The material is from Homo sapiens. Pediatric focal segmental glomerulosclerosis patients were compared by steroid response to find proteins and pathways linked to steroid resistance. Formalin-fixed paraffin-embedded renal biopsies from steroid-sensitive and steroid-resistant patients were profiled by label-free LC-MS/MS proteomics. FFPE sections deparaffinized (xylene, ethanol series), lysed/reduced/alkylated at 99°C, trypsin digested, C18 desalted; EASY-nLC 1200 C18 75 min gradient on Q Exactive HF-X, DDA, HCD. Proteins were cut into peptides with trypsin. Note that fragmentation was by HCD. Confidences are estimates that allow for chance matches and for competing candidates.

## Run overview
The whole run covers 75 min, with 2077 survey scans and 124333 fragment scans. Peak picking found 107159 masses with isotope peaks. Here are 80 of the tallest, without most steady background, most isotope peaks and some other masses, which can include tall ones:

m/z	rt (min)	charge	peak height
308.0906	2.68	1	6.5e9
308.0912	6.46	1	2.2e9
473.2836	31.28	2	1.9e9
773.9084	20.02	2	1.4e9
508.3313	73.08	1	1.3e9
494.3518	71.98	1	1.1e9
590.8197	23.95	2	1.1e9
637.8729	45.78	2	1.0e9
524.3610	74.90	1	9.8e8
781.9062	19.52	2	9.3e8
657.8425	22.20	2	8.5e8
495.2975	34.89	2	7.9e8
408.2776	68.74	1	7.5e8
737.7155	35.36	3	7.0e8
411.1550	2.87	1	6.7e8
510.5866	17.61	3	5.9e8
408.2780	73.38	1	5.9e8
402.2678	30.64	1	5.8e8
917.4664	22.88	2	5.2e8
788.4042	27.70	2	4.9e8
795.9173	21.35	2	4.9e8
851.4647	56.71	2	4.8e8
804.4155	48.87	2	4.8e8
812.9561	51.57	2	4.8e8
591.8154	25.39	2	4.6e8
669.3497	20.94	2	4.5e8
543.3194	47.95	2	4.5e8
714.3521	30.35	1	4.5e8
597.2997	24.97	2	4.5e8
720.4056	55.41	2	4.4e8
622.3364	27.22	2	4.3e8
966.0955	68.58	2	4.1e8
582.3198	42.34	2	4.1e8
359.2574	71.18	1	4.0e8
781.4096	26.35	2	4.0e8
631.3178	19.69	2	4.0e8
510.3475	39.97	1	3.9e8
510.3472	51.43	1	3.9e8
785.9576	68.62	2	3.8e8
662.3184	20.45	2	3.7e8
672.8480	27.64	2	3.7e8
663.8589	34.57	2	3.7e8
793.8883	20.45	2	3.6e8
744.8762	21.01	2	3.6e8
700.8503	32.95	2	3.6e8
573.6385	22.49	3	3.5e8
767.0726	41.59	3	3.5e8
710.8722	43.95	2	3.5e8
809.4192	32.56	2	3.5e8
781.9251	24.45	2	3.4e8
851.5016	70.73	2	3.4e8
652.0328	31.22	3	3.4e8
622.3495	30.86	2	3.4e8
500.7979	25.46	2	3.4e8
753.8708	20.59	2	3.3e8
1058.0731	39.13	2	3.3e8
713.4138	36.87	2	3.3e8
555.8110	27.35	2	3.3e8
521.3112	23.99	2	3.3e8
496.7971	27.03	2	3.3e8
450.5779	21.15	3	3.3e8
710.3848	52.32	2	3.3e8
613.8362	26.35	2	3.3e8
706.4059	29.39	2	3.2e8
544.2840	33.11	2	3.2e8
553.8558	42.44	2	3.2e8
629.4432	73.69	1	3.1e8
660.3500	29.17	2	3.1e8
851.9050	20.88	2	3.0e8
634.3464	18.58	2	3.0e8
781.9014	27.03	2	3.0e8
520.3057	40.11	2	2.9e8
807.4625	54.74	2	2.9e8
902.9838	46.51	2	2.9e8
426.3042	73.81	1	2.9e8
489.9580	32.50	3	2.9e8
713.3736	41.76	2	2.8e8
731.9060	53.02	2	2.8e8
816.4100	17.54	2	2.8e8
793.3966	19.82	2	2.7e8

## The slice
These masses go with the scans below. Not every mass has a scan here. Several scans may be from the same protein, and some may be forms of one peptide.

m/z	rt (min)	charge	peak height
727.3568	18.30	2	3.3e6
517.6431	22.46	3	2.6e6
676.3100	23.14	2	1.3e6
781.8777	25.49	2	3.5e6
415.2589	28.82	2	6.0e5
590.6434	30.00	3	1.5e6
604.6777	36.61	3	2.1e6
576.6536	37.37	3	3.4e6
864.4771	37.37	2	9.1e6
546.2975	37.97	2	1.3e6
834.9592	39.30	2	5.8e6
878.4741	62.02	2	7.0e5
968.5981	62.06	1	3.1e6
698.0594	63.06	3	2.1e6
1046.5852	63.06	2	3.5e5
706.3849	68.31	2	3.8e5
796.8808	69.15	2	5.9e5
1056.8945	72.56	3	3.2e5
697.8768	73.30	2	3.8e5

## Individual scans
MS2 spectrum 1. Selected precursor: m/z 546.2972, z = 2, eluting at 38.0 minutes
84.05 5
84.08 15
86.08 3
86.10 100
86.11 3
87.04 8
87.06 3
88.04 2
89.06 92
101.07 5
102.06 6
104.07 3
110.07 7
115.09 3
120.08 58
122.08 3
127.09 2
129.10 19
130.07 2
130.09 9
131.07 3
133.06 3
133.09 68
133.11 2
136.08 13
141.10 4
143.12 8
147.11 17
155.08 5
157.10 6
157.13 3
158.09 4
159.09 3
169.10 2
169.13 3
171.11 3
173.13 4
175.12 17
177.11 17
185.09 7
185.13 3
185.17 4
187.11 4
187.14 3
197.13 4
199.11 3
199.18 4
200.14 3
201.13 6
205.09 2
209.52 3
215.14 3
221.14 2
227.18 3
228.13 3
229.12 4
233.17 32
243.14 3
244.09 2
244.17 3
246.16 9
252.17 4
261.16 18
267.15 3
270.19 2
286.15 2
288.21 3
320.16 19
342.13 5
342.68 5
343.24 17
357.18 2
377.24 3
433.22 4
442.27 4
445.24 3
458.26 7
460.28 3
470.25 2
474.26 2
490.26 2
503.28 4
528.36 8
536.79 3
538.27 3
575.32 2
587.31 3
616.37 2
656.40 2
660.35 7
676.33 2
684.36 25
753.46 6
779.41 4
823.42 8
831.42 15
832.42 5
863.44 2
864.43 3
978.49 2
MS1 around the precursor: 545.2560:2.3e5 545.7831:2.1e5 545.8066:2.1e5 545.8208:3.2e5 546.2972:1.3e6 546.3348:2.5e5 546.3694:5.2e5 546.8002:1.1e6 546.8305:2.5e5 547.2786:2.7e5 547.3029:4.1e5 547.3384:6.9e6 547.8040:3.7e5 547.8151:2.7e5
Interpretation: LFFPEDPVK (secure)
Protein: 5-phosphohydroxy-L-lysine phospho-lyase (PHYKPL, Q8IUZ5)
Fragment ions:
84.05 imm E-H2O
84.08 imm K-NH3
86.10 imm L/I
88.04 imm D
102.06 imm E
120.08 imm F
129.10 y1-H2O
130.09 y1-NH3
147.11 y1
233.17 a2
261.16 b2
342.13 int. PED
342.68 y6(2+)
343.24 y3
458.26 y4
587.31 y5
684.36 y6
831.42 y7
978.49 y8

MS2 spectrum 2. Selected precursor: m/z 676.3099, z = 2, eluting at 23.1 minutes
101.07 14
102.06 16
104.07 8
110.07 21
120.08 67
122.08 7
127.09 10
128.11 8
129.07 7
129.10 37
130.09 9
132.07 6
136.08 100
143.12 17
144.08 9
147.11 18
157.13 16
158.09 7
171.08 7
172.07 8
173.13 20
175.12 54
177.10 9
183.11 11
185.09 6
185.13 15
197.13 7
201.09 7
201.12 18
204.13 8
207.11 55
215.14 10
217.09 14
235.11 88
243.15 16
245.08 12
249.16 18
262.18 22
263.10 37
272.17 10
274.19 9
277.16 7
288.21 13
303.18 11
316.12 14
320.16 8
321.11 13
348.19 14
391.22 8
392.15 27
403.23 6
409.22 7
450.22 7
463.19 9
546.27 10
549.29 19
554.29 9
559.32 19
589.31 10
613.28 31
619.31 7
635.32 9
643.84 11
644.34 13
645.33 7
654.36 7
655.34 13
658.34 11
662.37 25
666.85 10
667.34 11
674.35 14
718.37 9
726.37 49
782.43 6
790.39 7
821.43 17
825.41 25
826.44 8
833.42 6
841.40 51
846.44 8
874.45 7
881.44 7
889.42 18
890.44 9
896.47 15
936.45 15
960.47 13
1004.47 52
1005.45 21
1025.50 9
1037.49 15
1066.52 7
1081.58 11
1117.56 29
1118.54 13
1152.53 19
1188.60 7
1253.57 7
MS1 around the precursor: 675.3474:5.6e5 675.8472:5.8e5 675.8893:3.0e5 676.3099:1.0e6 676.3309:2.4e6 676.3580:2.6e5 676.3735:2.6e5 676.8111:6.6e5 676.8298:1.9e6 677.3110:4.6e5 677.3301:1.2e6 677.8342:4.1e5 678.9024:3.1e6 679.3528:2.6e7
Interpretation: FDEAYIYM[Oxidation]QR (secure)
Protein: Tetratricopeptide repeat protein 19, mitochondrial (TTC19, Q6DKK2)
Fragment ions:
101.07 imm Q
102.06 imm E
120.08 imm F
136.08 imm Y
158.09 y1-NH3
175.12 y1
235.11 a2
263.10 b2
303.18 y2
316.12 int. DEA
348.19 int. AYI
392.15 b3
450.22 y3
463.19 b4
613.28 y4
662.37 y5-CH4SO
726.37 y5
889.42 y6
896.47 y7-CH4SO
960.47 y7

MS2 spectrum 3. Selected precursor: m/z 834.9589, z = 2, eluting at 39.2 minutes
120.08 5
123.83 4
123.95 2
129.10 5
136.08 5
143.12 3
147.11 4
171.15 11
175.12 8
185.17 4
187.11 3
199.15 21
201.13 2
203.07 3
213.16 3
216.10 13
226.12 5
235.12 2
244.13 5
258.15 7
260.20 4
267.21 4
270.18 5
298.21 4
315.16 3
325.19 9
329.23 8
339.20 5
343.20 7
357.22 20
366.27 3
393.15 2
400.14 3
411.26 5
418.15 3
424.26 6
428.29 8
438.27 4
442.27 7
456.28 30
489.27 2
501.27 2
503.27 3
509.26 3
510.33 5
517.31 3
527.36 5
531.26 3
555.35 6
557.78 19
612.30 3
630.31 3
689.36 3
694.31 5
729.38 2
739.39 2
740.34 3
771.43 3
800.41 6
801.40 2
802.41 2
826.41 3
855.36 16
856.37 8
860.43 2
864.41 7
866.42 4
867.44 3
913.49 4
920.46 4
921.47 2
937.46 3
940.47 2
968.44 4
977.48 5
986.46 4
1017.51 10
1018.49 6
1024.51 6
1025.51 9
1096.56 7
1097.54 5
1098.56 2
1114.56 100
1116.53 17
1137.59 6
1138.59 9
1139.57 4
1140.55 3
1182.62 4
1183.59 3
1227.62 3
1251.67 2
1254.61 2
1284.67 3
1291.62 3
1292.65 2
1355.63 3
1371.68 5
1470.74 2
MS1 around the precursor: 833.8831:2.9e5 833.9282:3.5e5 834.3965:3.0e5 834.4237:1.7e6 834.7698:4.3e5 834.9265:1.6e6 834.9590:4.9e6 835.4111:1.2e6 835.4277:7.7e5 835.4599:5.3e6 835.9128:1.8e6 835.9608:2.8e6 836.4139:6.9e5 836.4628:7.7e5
Interpretation: VVVSGLPPSGSWQDLK (secure)
Protein: Serine/arginine-rich splicing factor 1 (SRSF1, Q07955)
Fragment ions:
129.10 y1-H2O
147.11 y1
171.15 a2
199.15 b2
226.12 int. VSG-H2O
244.13 int. VSG
260.20 y2
298.21 b3
357.22 y3-H2O
424.26 b5-H2O
442.27 b5
509.26 y9(2+)
527.36 a6
555.35 b6
557.78 y10(2+)
689.36 y5
920.46 y8
1017.51 y9
1096.56 y10-H2O
1097.54 y10-NH3
1114.56 y10
1284.67 y12
1371.68 y13

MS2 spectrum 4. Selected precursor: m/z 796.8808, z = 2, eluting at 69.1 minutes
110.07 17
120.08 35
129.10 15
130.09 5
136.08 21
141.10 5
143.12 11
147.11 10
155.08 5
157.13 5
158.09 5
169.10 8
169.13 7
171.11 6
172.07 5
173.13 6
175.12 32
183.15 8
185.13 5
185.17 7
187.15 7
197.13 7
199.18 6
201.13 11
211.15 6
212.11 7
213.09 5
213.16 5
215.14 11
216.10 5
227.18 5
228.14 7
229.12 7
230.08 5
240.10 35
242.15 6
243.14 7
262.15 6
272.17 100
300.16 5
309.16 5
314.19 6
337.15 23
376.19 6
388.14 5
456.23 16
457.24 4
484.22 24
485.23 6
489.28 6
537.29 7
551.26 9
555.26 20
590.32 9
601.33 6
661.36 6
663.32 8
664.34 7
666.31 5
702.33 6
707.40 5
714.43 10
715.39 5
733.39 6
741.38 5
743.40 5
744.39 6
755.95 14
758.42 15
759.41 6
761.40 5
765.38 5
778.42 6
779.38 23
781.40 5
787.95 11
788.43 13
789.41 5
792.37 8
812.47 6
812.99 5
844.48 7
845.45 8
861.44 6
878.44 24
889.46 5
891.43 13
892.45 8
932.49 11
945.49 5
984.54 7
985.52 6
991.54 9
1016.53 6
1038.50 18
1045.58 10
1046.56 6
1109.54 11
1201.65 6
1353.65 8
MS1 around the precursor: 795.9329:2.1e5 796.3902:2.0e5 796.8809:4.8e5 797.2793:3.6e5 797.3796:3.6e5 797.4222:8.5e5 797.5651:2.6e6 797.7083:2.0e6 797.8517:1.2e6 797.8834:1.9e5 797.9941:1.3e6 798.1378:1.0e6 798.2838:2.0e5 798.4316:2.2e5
Interpretation: [Formyl]-GGPPFAFVEFEDPR (probable)
Protein: Serine/arginine-rich splicing factor 1 (SRSF1, Q07955)
Fragment ions:
120.08 imm F
158.09 y1-NH3
175.12 y1
212.11 a3
240.10 b3
272.17 y2
309.16 a4
337.15 b4
376.19 int. FVE
456.23 a5
484.22 b5
555.26 b6
663.32 y5
702.33 b7
891.43 y7
1038.50 y8
1109.54 y9
1353.65 y11

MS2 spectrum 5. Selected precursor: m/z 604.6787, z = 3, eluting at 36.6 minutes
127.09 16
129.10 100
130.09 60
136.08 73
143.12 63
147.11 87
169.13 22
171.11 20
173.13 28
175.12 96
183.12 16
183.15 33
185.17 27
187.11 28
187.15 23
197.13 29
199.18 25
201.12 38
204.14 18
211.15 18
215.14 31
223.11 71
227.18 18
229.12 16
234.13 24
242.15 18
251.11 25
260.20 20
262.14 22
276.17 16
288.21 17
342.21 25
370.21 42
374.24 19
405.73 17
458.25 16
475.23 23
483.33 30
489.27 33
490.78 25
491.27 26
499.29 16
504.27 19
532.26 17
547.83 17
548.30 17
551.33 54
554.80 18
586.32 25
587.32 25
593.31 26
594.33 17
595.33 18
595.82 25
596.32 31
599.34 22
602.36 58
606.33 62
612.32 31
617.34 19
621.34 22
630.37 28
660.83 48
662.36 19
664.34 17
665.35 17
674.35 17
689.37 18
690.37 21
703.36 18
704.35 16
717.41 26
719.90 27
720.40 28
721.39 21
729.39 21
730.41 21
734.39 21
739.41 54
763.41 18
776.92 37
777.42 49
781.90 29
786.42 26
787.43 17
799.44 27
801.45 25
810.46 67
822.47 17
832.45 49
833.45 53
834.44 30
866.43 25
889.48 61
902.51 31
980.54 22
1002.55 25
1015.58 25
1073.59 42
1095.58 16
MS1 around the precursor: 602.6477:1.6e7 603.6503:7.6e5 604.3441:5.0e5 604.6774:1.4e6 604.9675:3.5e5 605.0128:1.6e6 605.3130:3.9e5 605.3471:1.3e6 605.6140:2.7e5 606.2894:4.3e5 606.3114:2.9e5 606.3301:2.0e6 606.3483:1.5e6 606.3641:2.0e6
Interpretation: no confident match

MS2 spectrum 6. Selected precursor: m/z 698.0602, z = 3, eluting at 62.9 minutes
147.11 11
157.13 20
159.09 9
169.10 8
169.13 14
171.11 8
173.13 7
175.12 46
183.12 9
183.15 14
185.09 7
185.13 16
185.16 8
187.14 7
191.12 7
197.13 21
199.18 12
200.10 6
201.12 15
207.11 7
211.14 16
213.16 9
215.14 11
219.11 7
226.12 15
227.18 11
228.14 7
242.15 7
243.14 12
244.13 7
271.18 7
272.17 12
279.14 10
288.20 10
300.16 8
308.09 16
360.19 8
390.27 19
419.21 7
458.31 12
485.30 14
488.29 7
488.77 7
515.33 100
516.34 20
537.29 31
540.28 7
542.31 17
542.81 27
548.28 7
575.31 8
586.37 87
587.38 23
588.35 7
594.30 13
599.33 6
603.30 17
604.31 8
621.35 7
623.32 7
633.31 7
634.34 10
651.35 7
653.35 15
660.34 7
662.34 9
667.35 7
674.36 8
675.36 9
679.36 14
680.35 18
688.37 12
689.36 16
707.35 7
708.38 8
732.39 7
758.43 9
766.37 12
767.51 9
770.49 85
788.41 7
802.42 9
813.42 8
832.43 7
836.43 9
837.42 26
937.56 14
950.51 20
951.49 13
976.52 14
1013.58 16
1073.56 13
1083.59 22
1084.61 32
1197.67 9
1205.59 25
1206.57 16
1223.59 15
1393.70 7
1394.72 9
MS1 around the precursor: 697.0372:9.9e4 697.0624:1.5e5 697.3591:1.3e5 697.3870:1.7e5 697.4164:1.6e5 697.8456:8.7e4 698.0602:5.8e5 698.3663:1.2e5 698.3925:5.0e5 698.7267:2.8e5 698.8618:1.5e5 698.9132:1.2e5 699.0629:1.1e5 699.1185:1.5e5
Interpretation: DKPVYYALEGSVAIAGAVIR (secure)
Protein: Glycerol kinase (GK, P32189) (or a close relative)
Fragment ions:
175.12 y1
200.10 int. AGA
226.12 b2-H2O
228.14 int. GAV
242.15 int. IAG
244.13 b2
288.20 y2
360.19 int. PVY
419.21 b7(2+)
458.31 y4
488.29 int. KPVY
515.33 y5
540.28 b9(2+)
586.37 y6
603.30 b11-H2O(2+)
766.37 b6
770.49 y8
837.42 b7
950.51 b8
1205.59 b11-H2O
1206.57 b11-NH3
1223.59 b11
1393.70 b13

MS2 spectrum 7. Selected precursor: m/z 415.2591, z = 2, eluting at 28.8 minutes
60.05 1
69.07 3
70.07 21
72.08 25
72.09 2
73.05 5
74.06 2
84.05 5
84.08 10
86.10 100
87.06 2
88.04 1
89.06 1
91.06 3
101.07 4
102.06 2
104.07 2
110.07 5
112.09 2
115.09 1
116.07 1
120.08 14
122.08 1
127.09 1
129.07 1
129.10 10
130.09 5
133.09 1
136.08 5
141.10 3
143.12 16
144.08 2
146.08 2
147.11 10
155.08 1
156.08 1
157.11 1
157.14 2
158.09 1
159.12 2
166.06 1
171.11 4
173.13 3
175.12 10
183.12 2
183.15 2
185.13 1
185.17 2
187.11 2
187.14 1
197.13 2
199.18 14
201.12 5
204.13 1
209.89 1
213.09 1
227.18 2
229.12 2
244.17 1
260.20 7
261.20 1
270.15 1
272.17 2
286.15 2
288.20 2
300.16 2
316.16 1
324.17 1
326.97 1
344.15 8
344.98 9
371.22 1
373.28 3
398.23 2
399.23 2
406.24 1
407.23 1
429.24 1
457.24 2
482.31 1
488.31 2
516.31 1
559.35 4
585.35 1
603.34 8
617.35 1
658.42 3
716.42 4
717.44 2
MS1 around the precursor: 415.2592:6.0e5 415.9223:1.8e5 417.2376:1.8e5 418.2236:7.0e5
Interpretation: IIDDLLK (secure)
Protein: Cytosolic beta-glucosidase (GBA3, Q9H227)
Fragment ions:
84.08 imm K-NH3
86.10 imm L/I
88.04 imm D
129.10 y1-H2O
130.09 y1-NH3
147.11 y1
199.18 a2
227.18 b2
260.20 y2
344.15 int. IDD
373.28 y3
457.24 b4
488.31 y4
603.34 y5
716.42 y6

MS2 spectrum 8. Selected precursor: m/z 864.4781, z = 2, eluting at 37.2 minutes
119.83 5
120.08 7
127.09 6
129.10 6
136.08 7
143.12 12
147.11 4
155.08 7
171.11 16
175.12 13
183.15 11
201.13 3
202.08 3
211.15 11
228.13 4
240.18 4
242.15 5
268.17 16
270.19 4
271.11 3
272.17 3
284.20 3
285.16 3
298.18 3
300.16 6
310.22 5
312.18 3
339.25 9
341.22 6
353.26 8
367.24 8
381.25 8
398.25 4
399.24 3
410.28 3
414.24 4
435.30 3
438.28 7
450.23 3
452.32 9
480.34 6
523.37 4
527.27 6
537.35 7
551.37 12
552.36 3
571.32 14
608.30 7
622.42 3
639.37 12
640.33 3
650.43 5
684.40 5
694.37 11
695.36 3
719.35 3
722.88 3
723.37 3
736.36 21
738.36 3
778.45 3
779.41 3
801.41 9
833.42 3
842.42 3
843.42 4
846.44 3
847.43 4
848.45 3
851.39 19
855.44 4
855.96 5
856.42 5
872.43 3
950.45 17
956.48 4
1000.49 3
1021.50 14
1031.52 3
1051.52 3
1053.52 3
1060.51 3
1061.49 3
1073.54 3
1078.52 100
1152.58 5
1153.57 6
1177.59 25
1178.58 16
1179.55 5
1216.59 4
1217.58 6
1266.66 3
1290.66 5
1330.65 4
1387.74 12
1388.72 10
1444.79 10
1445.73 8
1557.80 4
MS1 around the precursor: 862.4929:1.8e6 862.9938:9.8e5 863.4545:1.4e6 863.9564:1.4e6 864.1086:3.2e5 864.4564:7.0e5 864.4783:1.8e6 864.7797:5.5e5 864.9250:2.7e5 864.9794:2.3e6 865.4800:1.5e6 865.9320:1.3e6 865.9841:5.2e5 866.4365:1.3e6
Interpretation: AVLGPLVGAVDQGTSSTR (secure)
Protein: Glycerol kinase (GK, P32189) (or a close relative)
Fragment ions:
127.09 int. GP-CO
143.12 a2
155.08 int. GP
171.11 b2
175.12 y1
183.15 int. PL-CO
211.15 int. PL
268.17 int. LGP
284.20 b3
341.22 b4
367.24 int. VLGP
381.25 int. LGPL
410.28 a5
438.28 b5
450.23 y4
551.37 b6
608.30 y6
650.43 b7
694.37 y14(2+)
719.35 y7-NH3
722.88 y15(2+)
736.36 y7
779.41 y16(2+)
851.39 y8
855.96 precursor-NH3(2+)
950.45 y9
1021.50 y10
1060.51 y11-H2O
1061.49 y11-NH3
1078.52 y11
1177.59 y12
1290.66 y13
1387.74 y14

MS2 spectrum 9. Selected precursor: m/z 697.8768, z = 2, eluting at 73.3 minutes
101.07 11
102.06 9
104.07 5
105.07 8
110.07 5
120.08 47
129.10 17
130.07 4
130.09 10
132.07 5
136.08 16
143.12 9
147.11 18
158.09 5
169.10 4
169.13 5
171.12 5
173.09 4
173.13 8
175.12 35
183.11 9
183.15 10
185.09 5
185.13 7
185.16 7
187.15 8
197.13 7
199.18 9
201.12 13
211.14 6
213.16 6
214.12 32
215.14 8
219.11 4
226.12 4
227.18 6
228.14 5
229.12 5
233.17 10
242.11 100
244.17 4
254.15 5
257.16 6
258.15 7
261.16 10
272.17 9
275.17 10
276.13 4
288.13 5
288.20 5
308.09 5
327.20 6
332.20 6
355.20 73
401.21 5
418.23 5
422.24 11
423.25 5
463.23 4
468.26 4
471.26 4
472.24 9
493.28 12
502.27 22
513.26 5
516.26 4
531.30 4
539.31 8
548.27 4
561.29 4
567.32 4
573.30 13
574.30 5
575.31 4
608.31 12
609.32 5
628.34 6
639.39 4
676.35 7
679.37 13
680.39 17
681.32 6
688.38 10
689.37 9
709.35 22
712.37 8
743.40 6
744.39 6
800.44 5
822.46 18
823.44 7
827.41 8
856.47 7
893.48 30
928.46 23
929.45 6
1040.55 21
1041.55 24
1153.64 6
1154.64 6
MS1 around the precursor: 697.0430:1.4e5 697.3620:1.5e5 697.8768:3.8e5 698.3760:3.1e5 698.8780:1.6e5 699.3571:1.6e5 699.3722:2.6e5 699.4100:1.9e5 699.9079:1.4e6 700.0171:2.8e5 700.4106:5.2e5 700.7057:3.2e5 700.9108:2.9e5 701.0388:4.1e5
Interpretation: [Formyl]-GGVLFAITDAFQK (probable)
Protein: Collagen alpha-1(XV) chain (COL15A1, P39059)
Fragment ions:
101.07 imm Q
120.08 imm F
129.10 y1-H2O
130.09 y1-NH3
147.11 y1
185.13 int. AI
185.16 int. VL-CO
187.15 int. IT-CO
197.13 int. IT-H2O
213.16 int. VL
214.12 a3
215.14 int. IT
233.17 int. LF-CO
242.11 b3
257.16 y2-H2O
258.15 y2-NH3
261.16 int. LF
275.17 y2
276.13 int. FQ
327.20 a4
332.20 int. LFA
355.20 b4
401.21 int. AITD
422.24 y3
493.28 y4
502.27 b5
573.30 b6
608.31 y5
689.37 precursor-NH3(2+)
709.35 y6
893.48 y8
1040.55 y9
1041.55 y9 13C
1153.64 y10
1154.64 y10 13C

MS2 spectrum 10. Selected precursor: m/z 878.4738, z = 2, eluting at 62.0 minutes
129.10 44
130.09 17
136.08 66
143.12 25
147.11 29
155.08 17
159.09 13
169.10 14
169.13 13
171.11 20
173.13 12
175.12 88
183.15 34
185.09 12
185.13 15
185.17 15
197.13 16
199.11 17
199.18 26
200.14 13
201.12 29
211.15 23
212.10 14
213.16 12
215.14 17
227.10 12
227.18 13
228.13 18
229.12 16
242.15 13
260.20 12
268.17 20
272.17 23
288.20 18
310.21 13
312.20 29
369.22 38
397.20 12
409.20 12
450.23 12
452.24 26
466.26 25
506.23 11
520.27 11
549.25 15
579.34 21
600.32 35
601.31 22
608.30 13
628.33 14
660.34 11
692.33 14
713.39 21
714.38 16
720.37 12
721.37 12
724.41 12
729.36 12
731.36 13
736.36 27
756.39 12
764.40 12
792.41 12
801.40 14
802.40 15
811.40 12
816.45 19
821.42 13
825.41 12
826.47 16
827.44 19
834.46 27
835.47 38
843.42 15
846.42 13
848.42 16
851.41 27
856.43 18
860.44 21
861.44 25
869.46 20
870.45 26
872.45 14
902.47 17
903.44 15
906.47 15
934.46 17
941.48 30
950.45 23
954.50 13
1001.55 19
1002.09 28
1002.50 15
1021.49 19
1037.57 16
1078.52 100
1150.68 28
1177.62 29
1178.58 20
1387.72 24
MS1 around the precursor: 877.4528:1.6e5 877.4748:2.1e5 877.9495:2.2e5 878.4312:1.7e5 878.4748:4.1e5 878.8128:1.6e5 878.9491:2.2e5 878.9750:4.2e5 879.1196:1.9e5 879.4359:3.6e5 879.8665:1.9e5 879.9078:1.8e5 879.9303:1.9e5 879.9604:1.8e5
Compared with scan 8, this peptide measures about 27.99 Da heavier. The peaks in common include that scan's y1, y4, y6, y7, y9, y10, y11 and y14. Moved by the same mass: that scan's b2 to 199.11, b3 to 312.20, b4 to 369.22, b5 to 466.26.
Interpretation: [Formyl]-AVLGPLVGAVDQGTSSTR (probable)
Protein: Glycerol kinase (GK, P32189) (or a close relative)
Fragment ions:
171.11 a2
175.12 y1
199.11 b2
228.13 int. VGA
268.17 int. LGP
310.21 int. PLV
312.20 b3
369.22 b4
450.23 y4
466.26 b5
579.34 b6
608.30 y6
736.36 y7
869.46 precursor-H2O(2+)
950.45 y9
1021.49 y10
1078.52 y11
1387.72 y14

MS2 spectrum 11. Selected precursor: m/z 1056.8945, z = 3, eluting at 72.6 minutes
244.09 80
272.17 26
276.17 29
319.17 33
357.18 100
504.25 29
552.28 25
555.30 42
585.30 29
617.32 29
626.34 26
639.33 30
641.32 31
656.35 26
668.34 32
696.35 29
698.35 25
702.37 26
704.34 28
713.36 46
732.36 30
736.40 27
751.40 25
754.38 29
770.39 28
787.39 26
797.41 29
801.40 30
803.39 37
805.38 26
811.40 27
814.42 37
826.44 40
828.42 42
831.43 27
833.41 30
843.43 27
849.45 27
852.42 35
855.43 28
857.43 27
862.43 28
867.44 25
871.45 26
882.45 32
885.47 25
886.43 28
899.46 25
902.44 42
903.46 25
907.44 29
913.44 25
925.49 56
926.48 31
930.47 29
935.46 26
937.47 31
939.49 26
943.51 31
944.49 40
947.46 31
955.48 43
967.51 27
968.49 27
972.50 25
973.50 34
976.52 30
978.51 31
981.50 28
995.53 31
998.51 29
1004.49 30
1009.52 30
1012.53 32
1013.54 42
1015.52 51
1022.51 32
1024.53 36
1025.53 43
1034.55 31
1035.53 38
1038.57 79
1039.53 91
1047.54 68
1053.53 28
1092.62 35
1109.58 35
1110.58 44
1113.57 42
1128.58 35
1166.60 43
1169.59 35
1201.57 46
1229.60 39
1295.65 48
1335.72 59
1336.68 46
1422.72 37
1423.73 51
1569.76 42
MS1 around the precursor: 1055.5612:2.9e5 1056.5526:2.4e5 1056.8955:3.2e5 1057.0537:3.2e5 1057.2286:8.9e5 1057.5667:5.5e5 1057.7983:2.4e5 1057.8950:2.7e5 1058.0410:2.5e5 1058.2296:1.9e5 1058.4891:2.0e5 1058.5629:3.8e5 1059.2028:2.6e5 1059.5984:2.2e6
Interpretation: NELFLDVLESVNLLM[Oxidation]SPQGQVLSAHVSGR (secure)
Protein: AP-2 complex subunit mu (AP2M1, Q96CW1)
Fragment ions:
244.09 b2
319.17 y3
357.18 b3
504.25 b4
555.30 y5
617.32 b5
626.34 y6
696.35 y7-NH3
713.36 y7
732.36 b6
826.44 y8
831.43 b7
833.41 y16-NH3(2+)
926.48 b8-H2O
1039.53 y20-H2O(2+)
1169.59 y22(2+)
1335.72 y13
1422.72 y14
1423.73 y14 13C
1569.76 y15

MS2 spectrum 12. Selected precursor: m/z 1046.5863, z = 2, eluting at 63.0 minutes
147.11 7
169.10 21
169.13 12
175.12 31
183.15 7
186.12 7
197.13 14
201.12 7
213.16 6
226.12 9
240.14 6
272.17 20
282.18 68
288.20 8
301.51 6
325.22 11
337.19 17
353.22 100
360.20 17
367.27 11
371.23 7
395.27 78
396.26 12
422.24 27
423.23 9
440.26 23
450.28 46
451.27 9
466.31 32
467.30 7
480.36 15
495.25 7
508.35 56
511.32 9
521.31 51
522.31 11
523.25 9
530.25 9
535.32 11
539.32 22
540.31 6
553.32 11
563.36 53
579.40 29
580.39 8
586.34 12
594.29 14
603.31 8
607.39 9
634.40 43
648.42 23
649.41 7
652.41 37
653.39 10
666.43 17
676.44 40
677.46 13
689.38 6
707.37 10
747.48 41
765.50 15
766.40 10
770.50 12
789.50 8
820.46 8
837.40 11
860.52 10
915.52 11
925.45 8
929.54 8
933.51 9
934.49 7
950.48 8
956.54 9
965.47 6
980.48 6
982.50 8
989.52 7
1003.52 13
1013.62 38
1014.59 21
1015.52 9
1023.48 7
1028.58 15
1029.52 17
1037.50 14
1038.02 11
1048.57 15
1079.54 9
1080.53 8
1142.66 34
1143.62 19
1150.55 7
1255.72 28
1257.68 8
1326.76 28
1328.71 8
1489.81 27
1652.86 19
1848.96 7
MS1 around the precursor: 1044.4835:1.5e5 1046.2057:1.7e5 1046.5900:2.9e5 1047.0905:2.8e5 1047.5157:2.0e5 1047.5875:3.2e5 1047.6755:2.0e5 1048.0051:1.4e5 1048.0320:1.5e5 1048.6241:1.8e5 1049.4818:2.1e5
Same neutral mass as scan 6, in a different charge state and at about the same time. Shared peaks include scan 6's b7, y1, y2 and y8.
Interpretation: DKPVYYALEGSVAIAGAVIR (probable)
Protein: Glycerol kinase (GK, P32189) (or a close relative)
Fragment ions:
175.12 y1
226.12 b2-H2O
288.20 y2
422.24 b4-H2O
440.26 b4
603.31 b5
770.50 y8
837.40 b7
950.48 b8
1013.62 y11
1079.54 b9
1142.66 y12
1255.72 y13
1326.76 y14
1489.81 y15

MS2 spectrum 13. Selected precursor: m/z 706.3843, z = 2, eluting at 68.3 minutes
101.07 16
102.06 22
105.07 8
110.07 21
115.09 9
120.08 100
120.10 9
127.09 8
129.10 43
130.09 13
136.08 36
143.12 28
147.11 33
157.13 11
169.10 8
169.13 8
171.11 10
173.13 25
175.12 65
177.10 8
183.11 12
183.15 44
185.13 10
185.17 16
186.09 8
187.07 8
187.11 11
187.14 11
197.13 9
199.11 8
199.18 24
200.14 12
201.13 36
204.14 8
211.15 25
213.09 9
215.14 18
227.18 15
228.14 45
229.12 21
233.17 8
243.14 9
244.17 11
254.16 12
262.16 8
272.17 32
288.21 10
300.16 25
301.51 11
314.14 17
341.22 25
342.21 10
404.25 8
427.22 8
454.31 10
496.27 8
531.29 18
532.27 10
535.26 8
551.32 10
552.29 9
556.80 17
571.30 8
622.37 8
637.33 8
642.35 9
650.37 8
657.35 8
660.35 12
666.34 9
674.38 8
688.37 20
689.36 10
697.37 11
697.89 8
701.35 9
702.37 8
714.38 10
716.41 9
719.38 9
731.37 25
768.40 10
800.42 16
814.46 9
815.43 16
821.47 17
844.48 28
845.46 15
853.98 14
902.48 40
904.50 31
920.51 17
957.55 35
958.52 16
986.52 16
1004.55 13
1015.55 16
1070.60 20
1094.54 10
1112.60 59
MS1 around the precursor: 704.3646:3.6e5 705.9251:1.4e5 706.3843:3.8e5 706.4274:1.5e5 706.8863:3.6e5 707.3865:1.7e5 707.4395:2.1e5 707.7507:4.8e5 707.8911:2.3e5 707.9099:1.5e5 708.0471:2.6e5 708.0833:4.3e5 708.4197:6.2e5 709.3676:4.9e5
Interpretation: [Formyl]-TGLPLSTYFSAVK (favoured)
Protein: Glycerol kinase (GK, P32189) (or a close relative), if the peptide is right
Fragment ions:
102.06 a1
120.08 imm F
129.10 y1-H2O
130.09 y1-NH3
136.08 imm Y
147.11 y1
187.07 b2
272.17 a3
300.16 b3
404.25 y4
551.32 y5
556.80 y10(2+)
697.37 precursor-H2O(2+)
714.38 y6
815.43 y7
1015.55 y9
1112.60 y10

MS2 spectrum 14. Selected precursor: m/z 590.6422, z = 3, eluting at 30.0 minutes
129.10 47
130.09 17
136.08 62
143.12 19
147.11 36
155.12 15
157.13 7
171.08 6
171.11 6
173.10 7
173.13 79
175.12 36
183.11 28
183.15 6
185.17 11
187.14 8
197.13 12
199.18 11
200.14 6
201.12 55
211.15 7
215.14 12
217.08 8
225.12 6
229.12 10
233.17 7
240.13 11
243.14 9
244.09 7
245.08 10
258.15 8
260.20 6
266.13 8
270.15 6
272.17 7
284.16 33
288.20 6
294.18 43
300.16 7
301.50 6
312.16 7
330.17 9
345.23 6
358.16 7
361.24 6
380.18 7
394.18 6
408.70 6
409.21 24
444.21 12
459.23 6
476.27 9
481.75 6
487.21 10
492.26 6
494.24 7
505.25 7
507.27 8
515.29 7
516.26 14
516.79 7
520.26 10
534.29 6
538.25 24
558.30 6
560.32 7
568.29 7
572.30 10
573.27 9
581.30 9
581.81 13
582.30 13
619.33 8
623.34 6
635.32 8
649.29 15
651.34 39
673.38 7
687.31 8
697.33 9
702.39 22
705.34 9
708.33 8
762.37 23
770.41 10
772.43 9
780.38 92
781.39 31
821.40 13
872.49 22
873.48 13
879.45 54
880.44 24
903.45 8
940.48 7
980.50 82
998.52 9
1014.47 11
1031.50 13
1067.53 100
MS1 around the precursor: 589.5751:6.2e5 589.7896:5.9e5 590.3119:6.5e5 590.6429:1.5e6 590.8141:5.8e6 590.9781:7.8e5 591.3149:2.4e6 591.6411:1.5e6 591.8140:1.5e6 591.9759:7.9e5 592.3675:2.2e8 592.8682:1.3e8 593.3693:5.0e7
Interpretation: AGHQLQHDLFFDTLK (probable)
Protein: Glycine dehydrogenase (decarboxylating), mitochondrial (GLDC, P23378)
Fragment ions:
129.10 y1-H2O
130.09 y1-NH3
147.11 y1
260.20 y2
361.24 y3
394.18 b4
444.21 b8(2+)
476.27 y4
507.27 b5
568.29 y9(2+)
623.34 y5
635.32 b6
705.34 b12(2+)
770.41 y6
980.50 y8-H2O
998.52 y8
Apparently also in the isolation window: ISTVELEDFK, 2+, precursor 590.81. Ions: b2 201.12, y2 294.18, y3 409.21, y4 538.25, y5 651.34, y6 780.38

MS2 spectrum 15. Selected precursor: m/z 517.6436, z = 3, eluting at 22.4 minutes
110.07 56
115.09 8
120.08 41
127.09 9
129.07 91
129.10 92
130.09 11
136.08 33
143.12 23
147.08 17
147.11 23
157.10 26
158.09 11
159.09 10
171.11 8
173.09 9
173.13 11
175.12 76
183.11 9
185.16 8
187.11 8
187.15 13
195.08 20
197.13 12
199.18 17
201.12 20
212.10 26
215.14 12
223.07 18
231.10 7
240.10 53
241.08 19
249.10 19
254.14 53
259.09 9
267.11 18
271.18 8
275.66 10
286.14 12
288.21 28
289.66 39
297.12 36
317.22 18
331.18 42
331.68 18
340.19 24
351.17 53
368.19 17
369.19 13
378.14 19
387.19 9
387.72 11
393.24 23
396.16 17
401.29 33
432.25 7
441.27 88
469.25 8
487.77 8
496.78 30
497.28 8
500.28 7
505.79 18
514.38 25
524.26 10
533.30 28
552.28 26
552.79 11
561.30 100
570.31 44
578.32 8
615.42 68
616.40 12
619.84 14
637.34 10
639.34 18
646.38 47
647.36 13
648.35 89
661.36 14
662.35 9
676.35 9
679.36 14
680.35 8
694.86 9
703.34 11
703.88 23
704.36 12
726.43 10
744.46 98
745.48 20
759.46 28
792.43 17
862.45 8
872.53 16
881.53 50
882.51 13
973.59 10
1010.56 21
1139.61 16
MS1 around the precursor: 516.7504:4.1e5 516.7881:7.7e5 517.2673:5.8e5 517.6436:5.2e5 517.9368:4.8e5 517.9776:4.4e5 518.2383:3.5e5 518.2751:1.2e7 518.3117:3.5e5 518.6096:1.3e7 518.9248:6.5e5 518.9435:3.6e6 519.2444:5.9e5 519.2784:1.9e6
Interpretation: RVHNATLILSEGLK (secure)
Protein: Glycine dehydrogenase (decarboxylating), mitochondrial (GLDC, P23378)
Fragment ions:
110.07 imm H
120.08 b2-NH3(2+)
129.10 y1-H2O
130.09 y1-NH3
147.11 y1
254.14 b4(2+)
289.66 b5(2+)
317.22 y3
331.18 b6-H2O(2+)
340.19 b6(2+)
387.72 b7-H2O(2+)
393.24 b3
533.30 y5
578.32 b5
646.38 y6
661.36 b6-H2O
662.35 b6-NH3
679.36 b6
759.46 y7
973.59 y9

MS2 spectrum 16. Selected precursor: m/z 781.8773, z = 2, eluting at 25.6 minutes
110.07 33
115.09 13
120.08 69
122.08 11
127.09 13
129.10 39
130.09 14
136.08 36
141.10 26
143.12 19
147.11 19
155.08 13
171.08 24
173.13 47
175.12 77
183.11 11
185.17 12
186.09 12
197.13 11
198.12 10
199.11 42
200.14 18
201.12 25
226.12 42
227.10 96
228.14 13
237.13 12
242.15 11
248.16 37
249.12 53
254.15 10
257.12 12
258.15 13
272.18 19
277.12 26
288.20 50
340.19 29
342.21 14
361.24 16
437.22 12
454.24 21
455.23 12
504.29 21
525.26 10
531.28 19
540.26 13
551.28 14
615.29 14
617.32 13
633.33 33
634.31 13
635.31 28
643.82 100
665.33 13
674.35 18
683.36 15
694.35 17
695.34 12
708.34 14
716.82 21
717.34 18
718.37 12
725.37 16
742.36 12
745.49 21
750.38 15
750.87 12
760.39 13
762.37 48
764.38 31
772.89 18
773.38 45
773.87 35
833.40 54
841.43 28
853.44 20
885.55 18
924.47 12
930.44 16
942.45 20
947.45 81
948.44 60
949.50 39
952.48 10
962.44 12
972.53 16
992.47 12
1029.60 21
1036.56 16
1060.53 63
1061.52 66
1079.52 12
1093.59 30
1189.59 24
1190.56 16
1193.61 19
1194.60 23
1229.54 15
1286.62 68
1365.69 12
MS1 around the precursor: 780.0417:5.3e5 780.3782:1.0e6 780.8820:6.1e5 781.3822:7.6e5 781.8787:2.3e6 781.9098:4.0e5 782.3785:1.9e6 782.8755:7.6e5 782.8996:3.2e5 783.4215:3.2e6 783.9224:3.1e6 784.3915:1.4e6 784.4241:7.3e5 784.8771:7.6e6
Interpretation: FEPQ[Deamidated]INAEESEIR (favoured); or FEPQIN[Deamidated]AEESEIR (outside chance)
Protein: Glycerol kinase (GK, P32189) (or a close relative)
Fragment ions for the leading candidate:
120.08 imm F
175.12 y1
249.12 a2
277.12 b2
288.20 y2
340.19 int. PQ[Deamidated]I
504.29 y4
633.33 y5
635.31 y11-NH3(2+)
643.82 y11(2+)
708.34 y12(2+)
762.37 y6
833.40 y7
947.45 y8
1060.53 y9
1189.59 y10
1286.62 y11

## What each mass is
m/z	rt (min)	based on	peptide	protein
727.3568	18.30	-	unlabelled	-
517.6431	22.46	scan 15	RVHNATLILSEGLK	GLDC
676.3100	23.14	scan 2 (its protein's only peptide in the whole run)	FDEAYIYM[Oxidation]QR	TTC19 (rests on one peptide)
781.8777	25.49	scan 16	FEPQ[Deamidated]INAEESEIR (site uncertain)	GK (or a close relative)
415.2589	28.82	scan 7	IIDDLLK	GBA3
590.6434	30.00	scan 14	AGHQLQHDLFFDTLK	GLDC
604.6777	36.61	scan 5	unlabelled	-
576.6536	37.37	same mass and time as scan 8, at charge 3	AVLGPLVGAVDQGTSSTR	GK (or a close relative)
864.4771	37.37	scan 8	AVLGPLVGAVDQGTSSTR	GK (or a close relative)
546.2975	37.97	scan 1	LFFPEDPVK	PHYKPL
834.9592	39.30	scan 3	VVVSGLPPSGSWQDLK	SRSF1
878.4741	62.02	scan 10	[Formyl]-AVLGPLVGAVDQGTSSTR	GK (or a close relative)
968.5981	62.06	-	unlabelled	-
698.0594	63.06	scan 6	DKPVYYALEGSVAIAGAVIR	GK (or a close relative)
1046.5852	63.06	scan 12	DKPVYYALEGSVAIAGAVIR	GK (or a close relative)
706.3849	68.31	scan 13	[Formyl]-TGLPLSTYFSAVK (uncertain)	GK (or a close relative), if the peptide is right
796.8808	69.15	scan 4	[Formyl]-GGPPFAFVEFEDPR	SRSF1
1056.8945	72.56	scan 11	NELFLDVLESVNLLM[Oxidation]SPQGQVLSAHVSGR	AP2M1
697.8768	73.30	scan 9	[Formyl]-GGVLFAITDAFQK	COL15A1

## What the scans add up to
- Scans 3 and 4: 2 peptides of Serine/arginine-rich splicing factor 1 (SRSF1, Q07955). These scans cover residues 52-65 and 123-138 of its 248 residues.
- Scans 6, 8, 10, 12 and 16: 3 peptides of Glycerol kinase (GK, P32189). These scans cover residues 7-24, 317-336 and 493-505 of its 559 residues. Each could also come from a close relative. Scan 13 may belong here too.
- Scans 14 and 15: 2 peptides of Glycine dehydrogenase (decarboxylating), mitochondrial (GLDC, P23378). These scans cover residues 410-423 and 425-439 of its 1020 residues.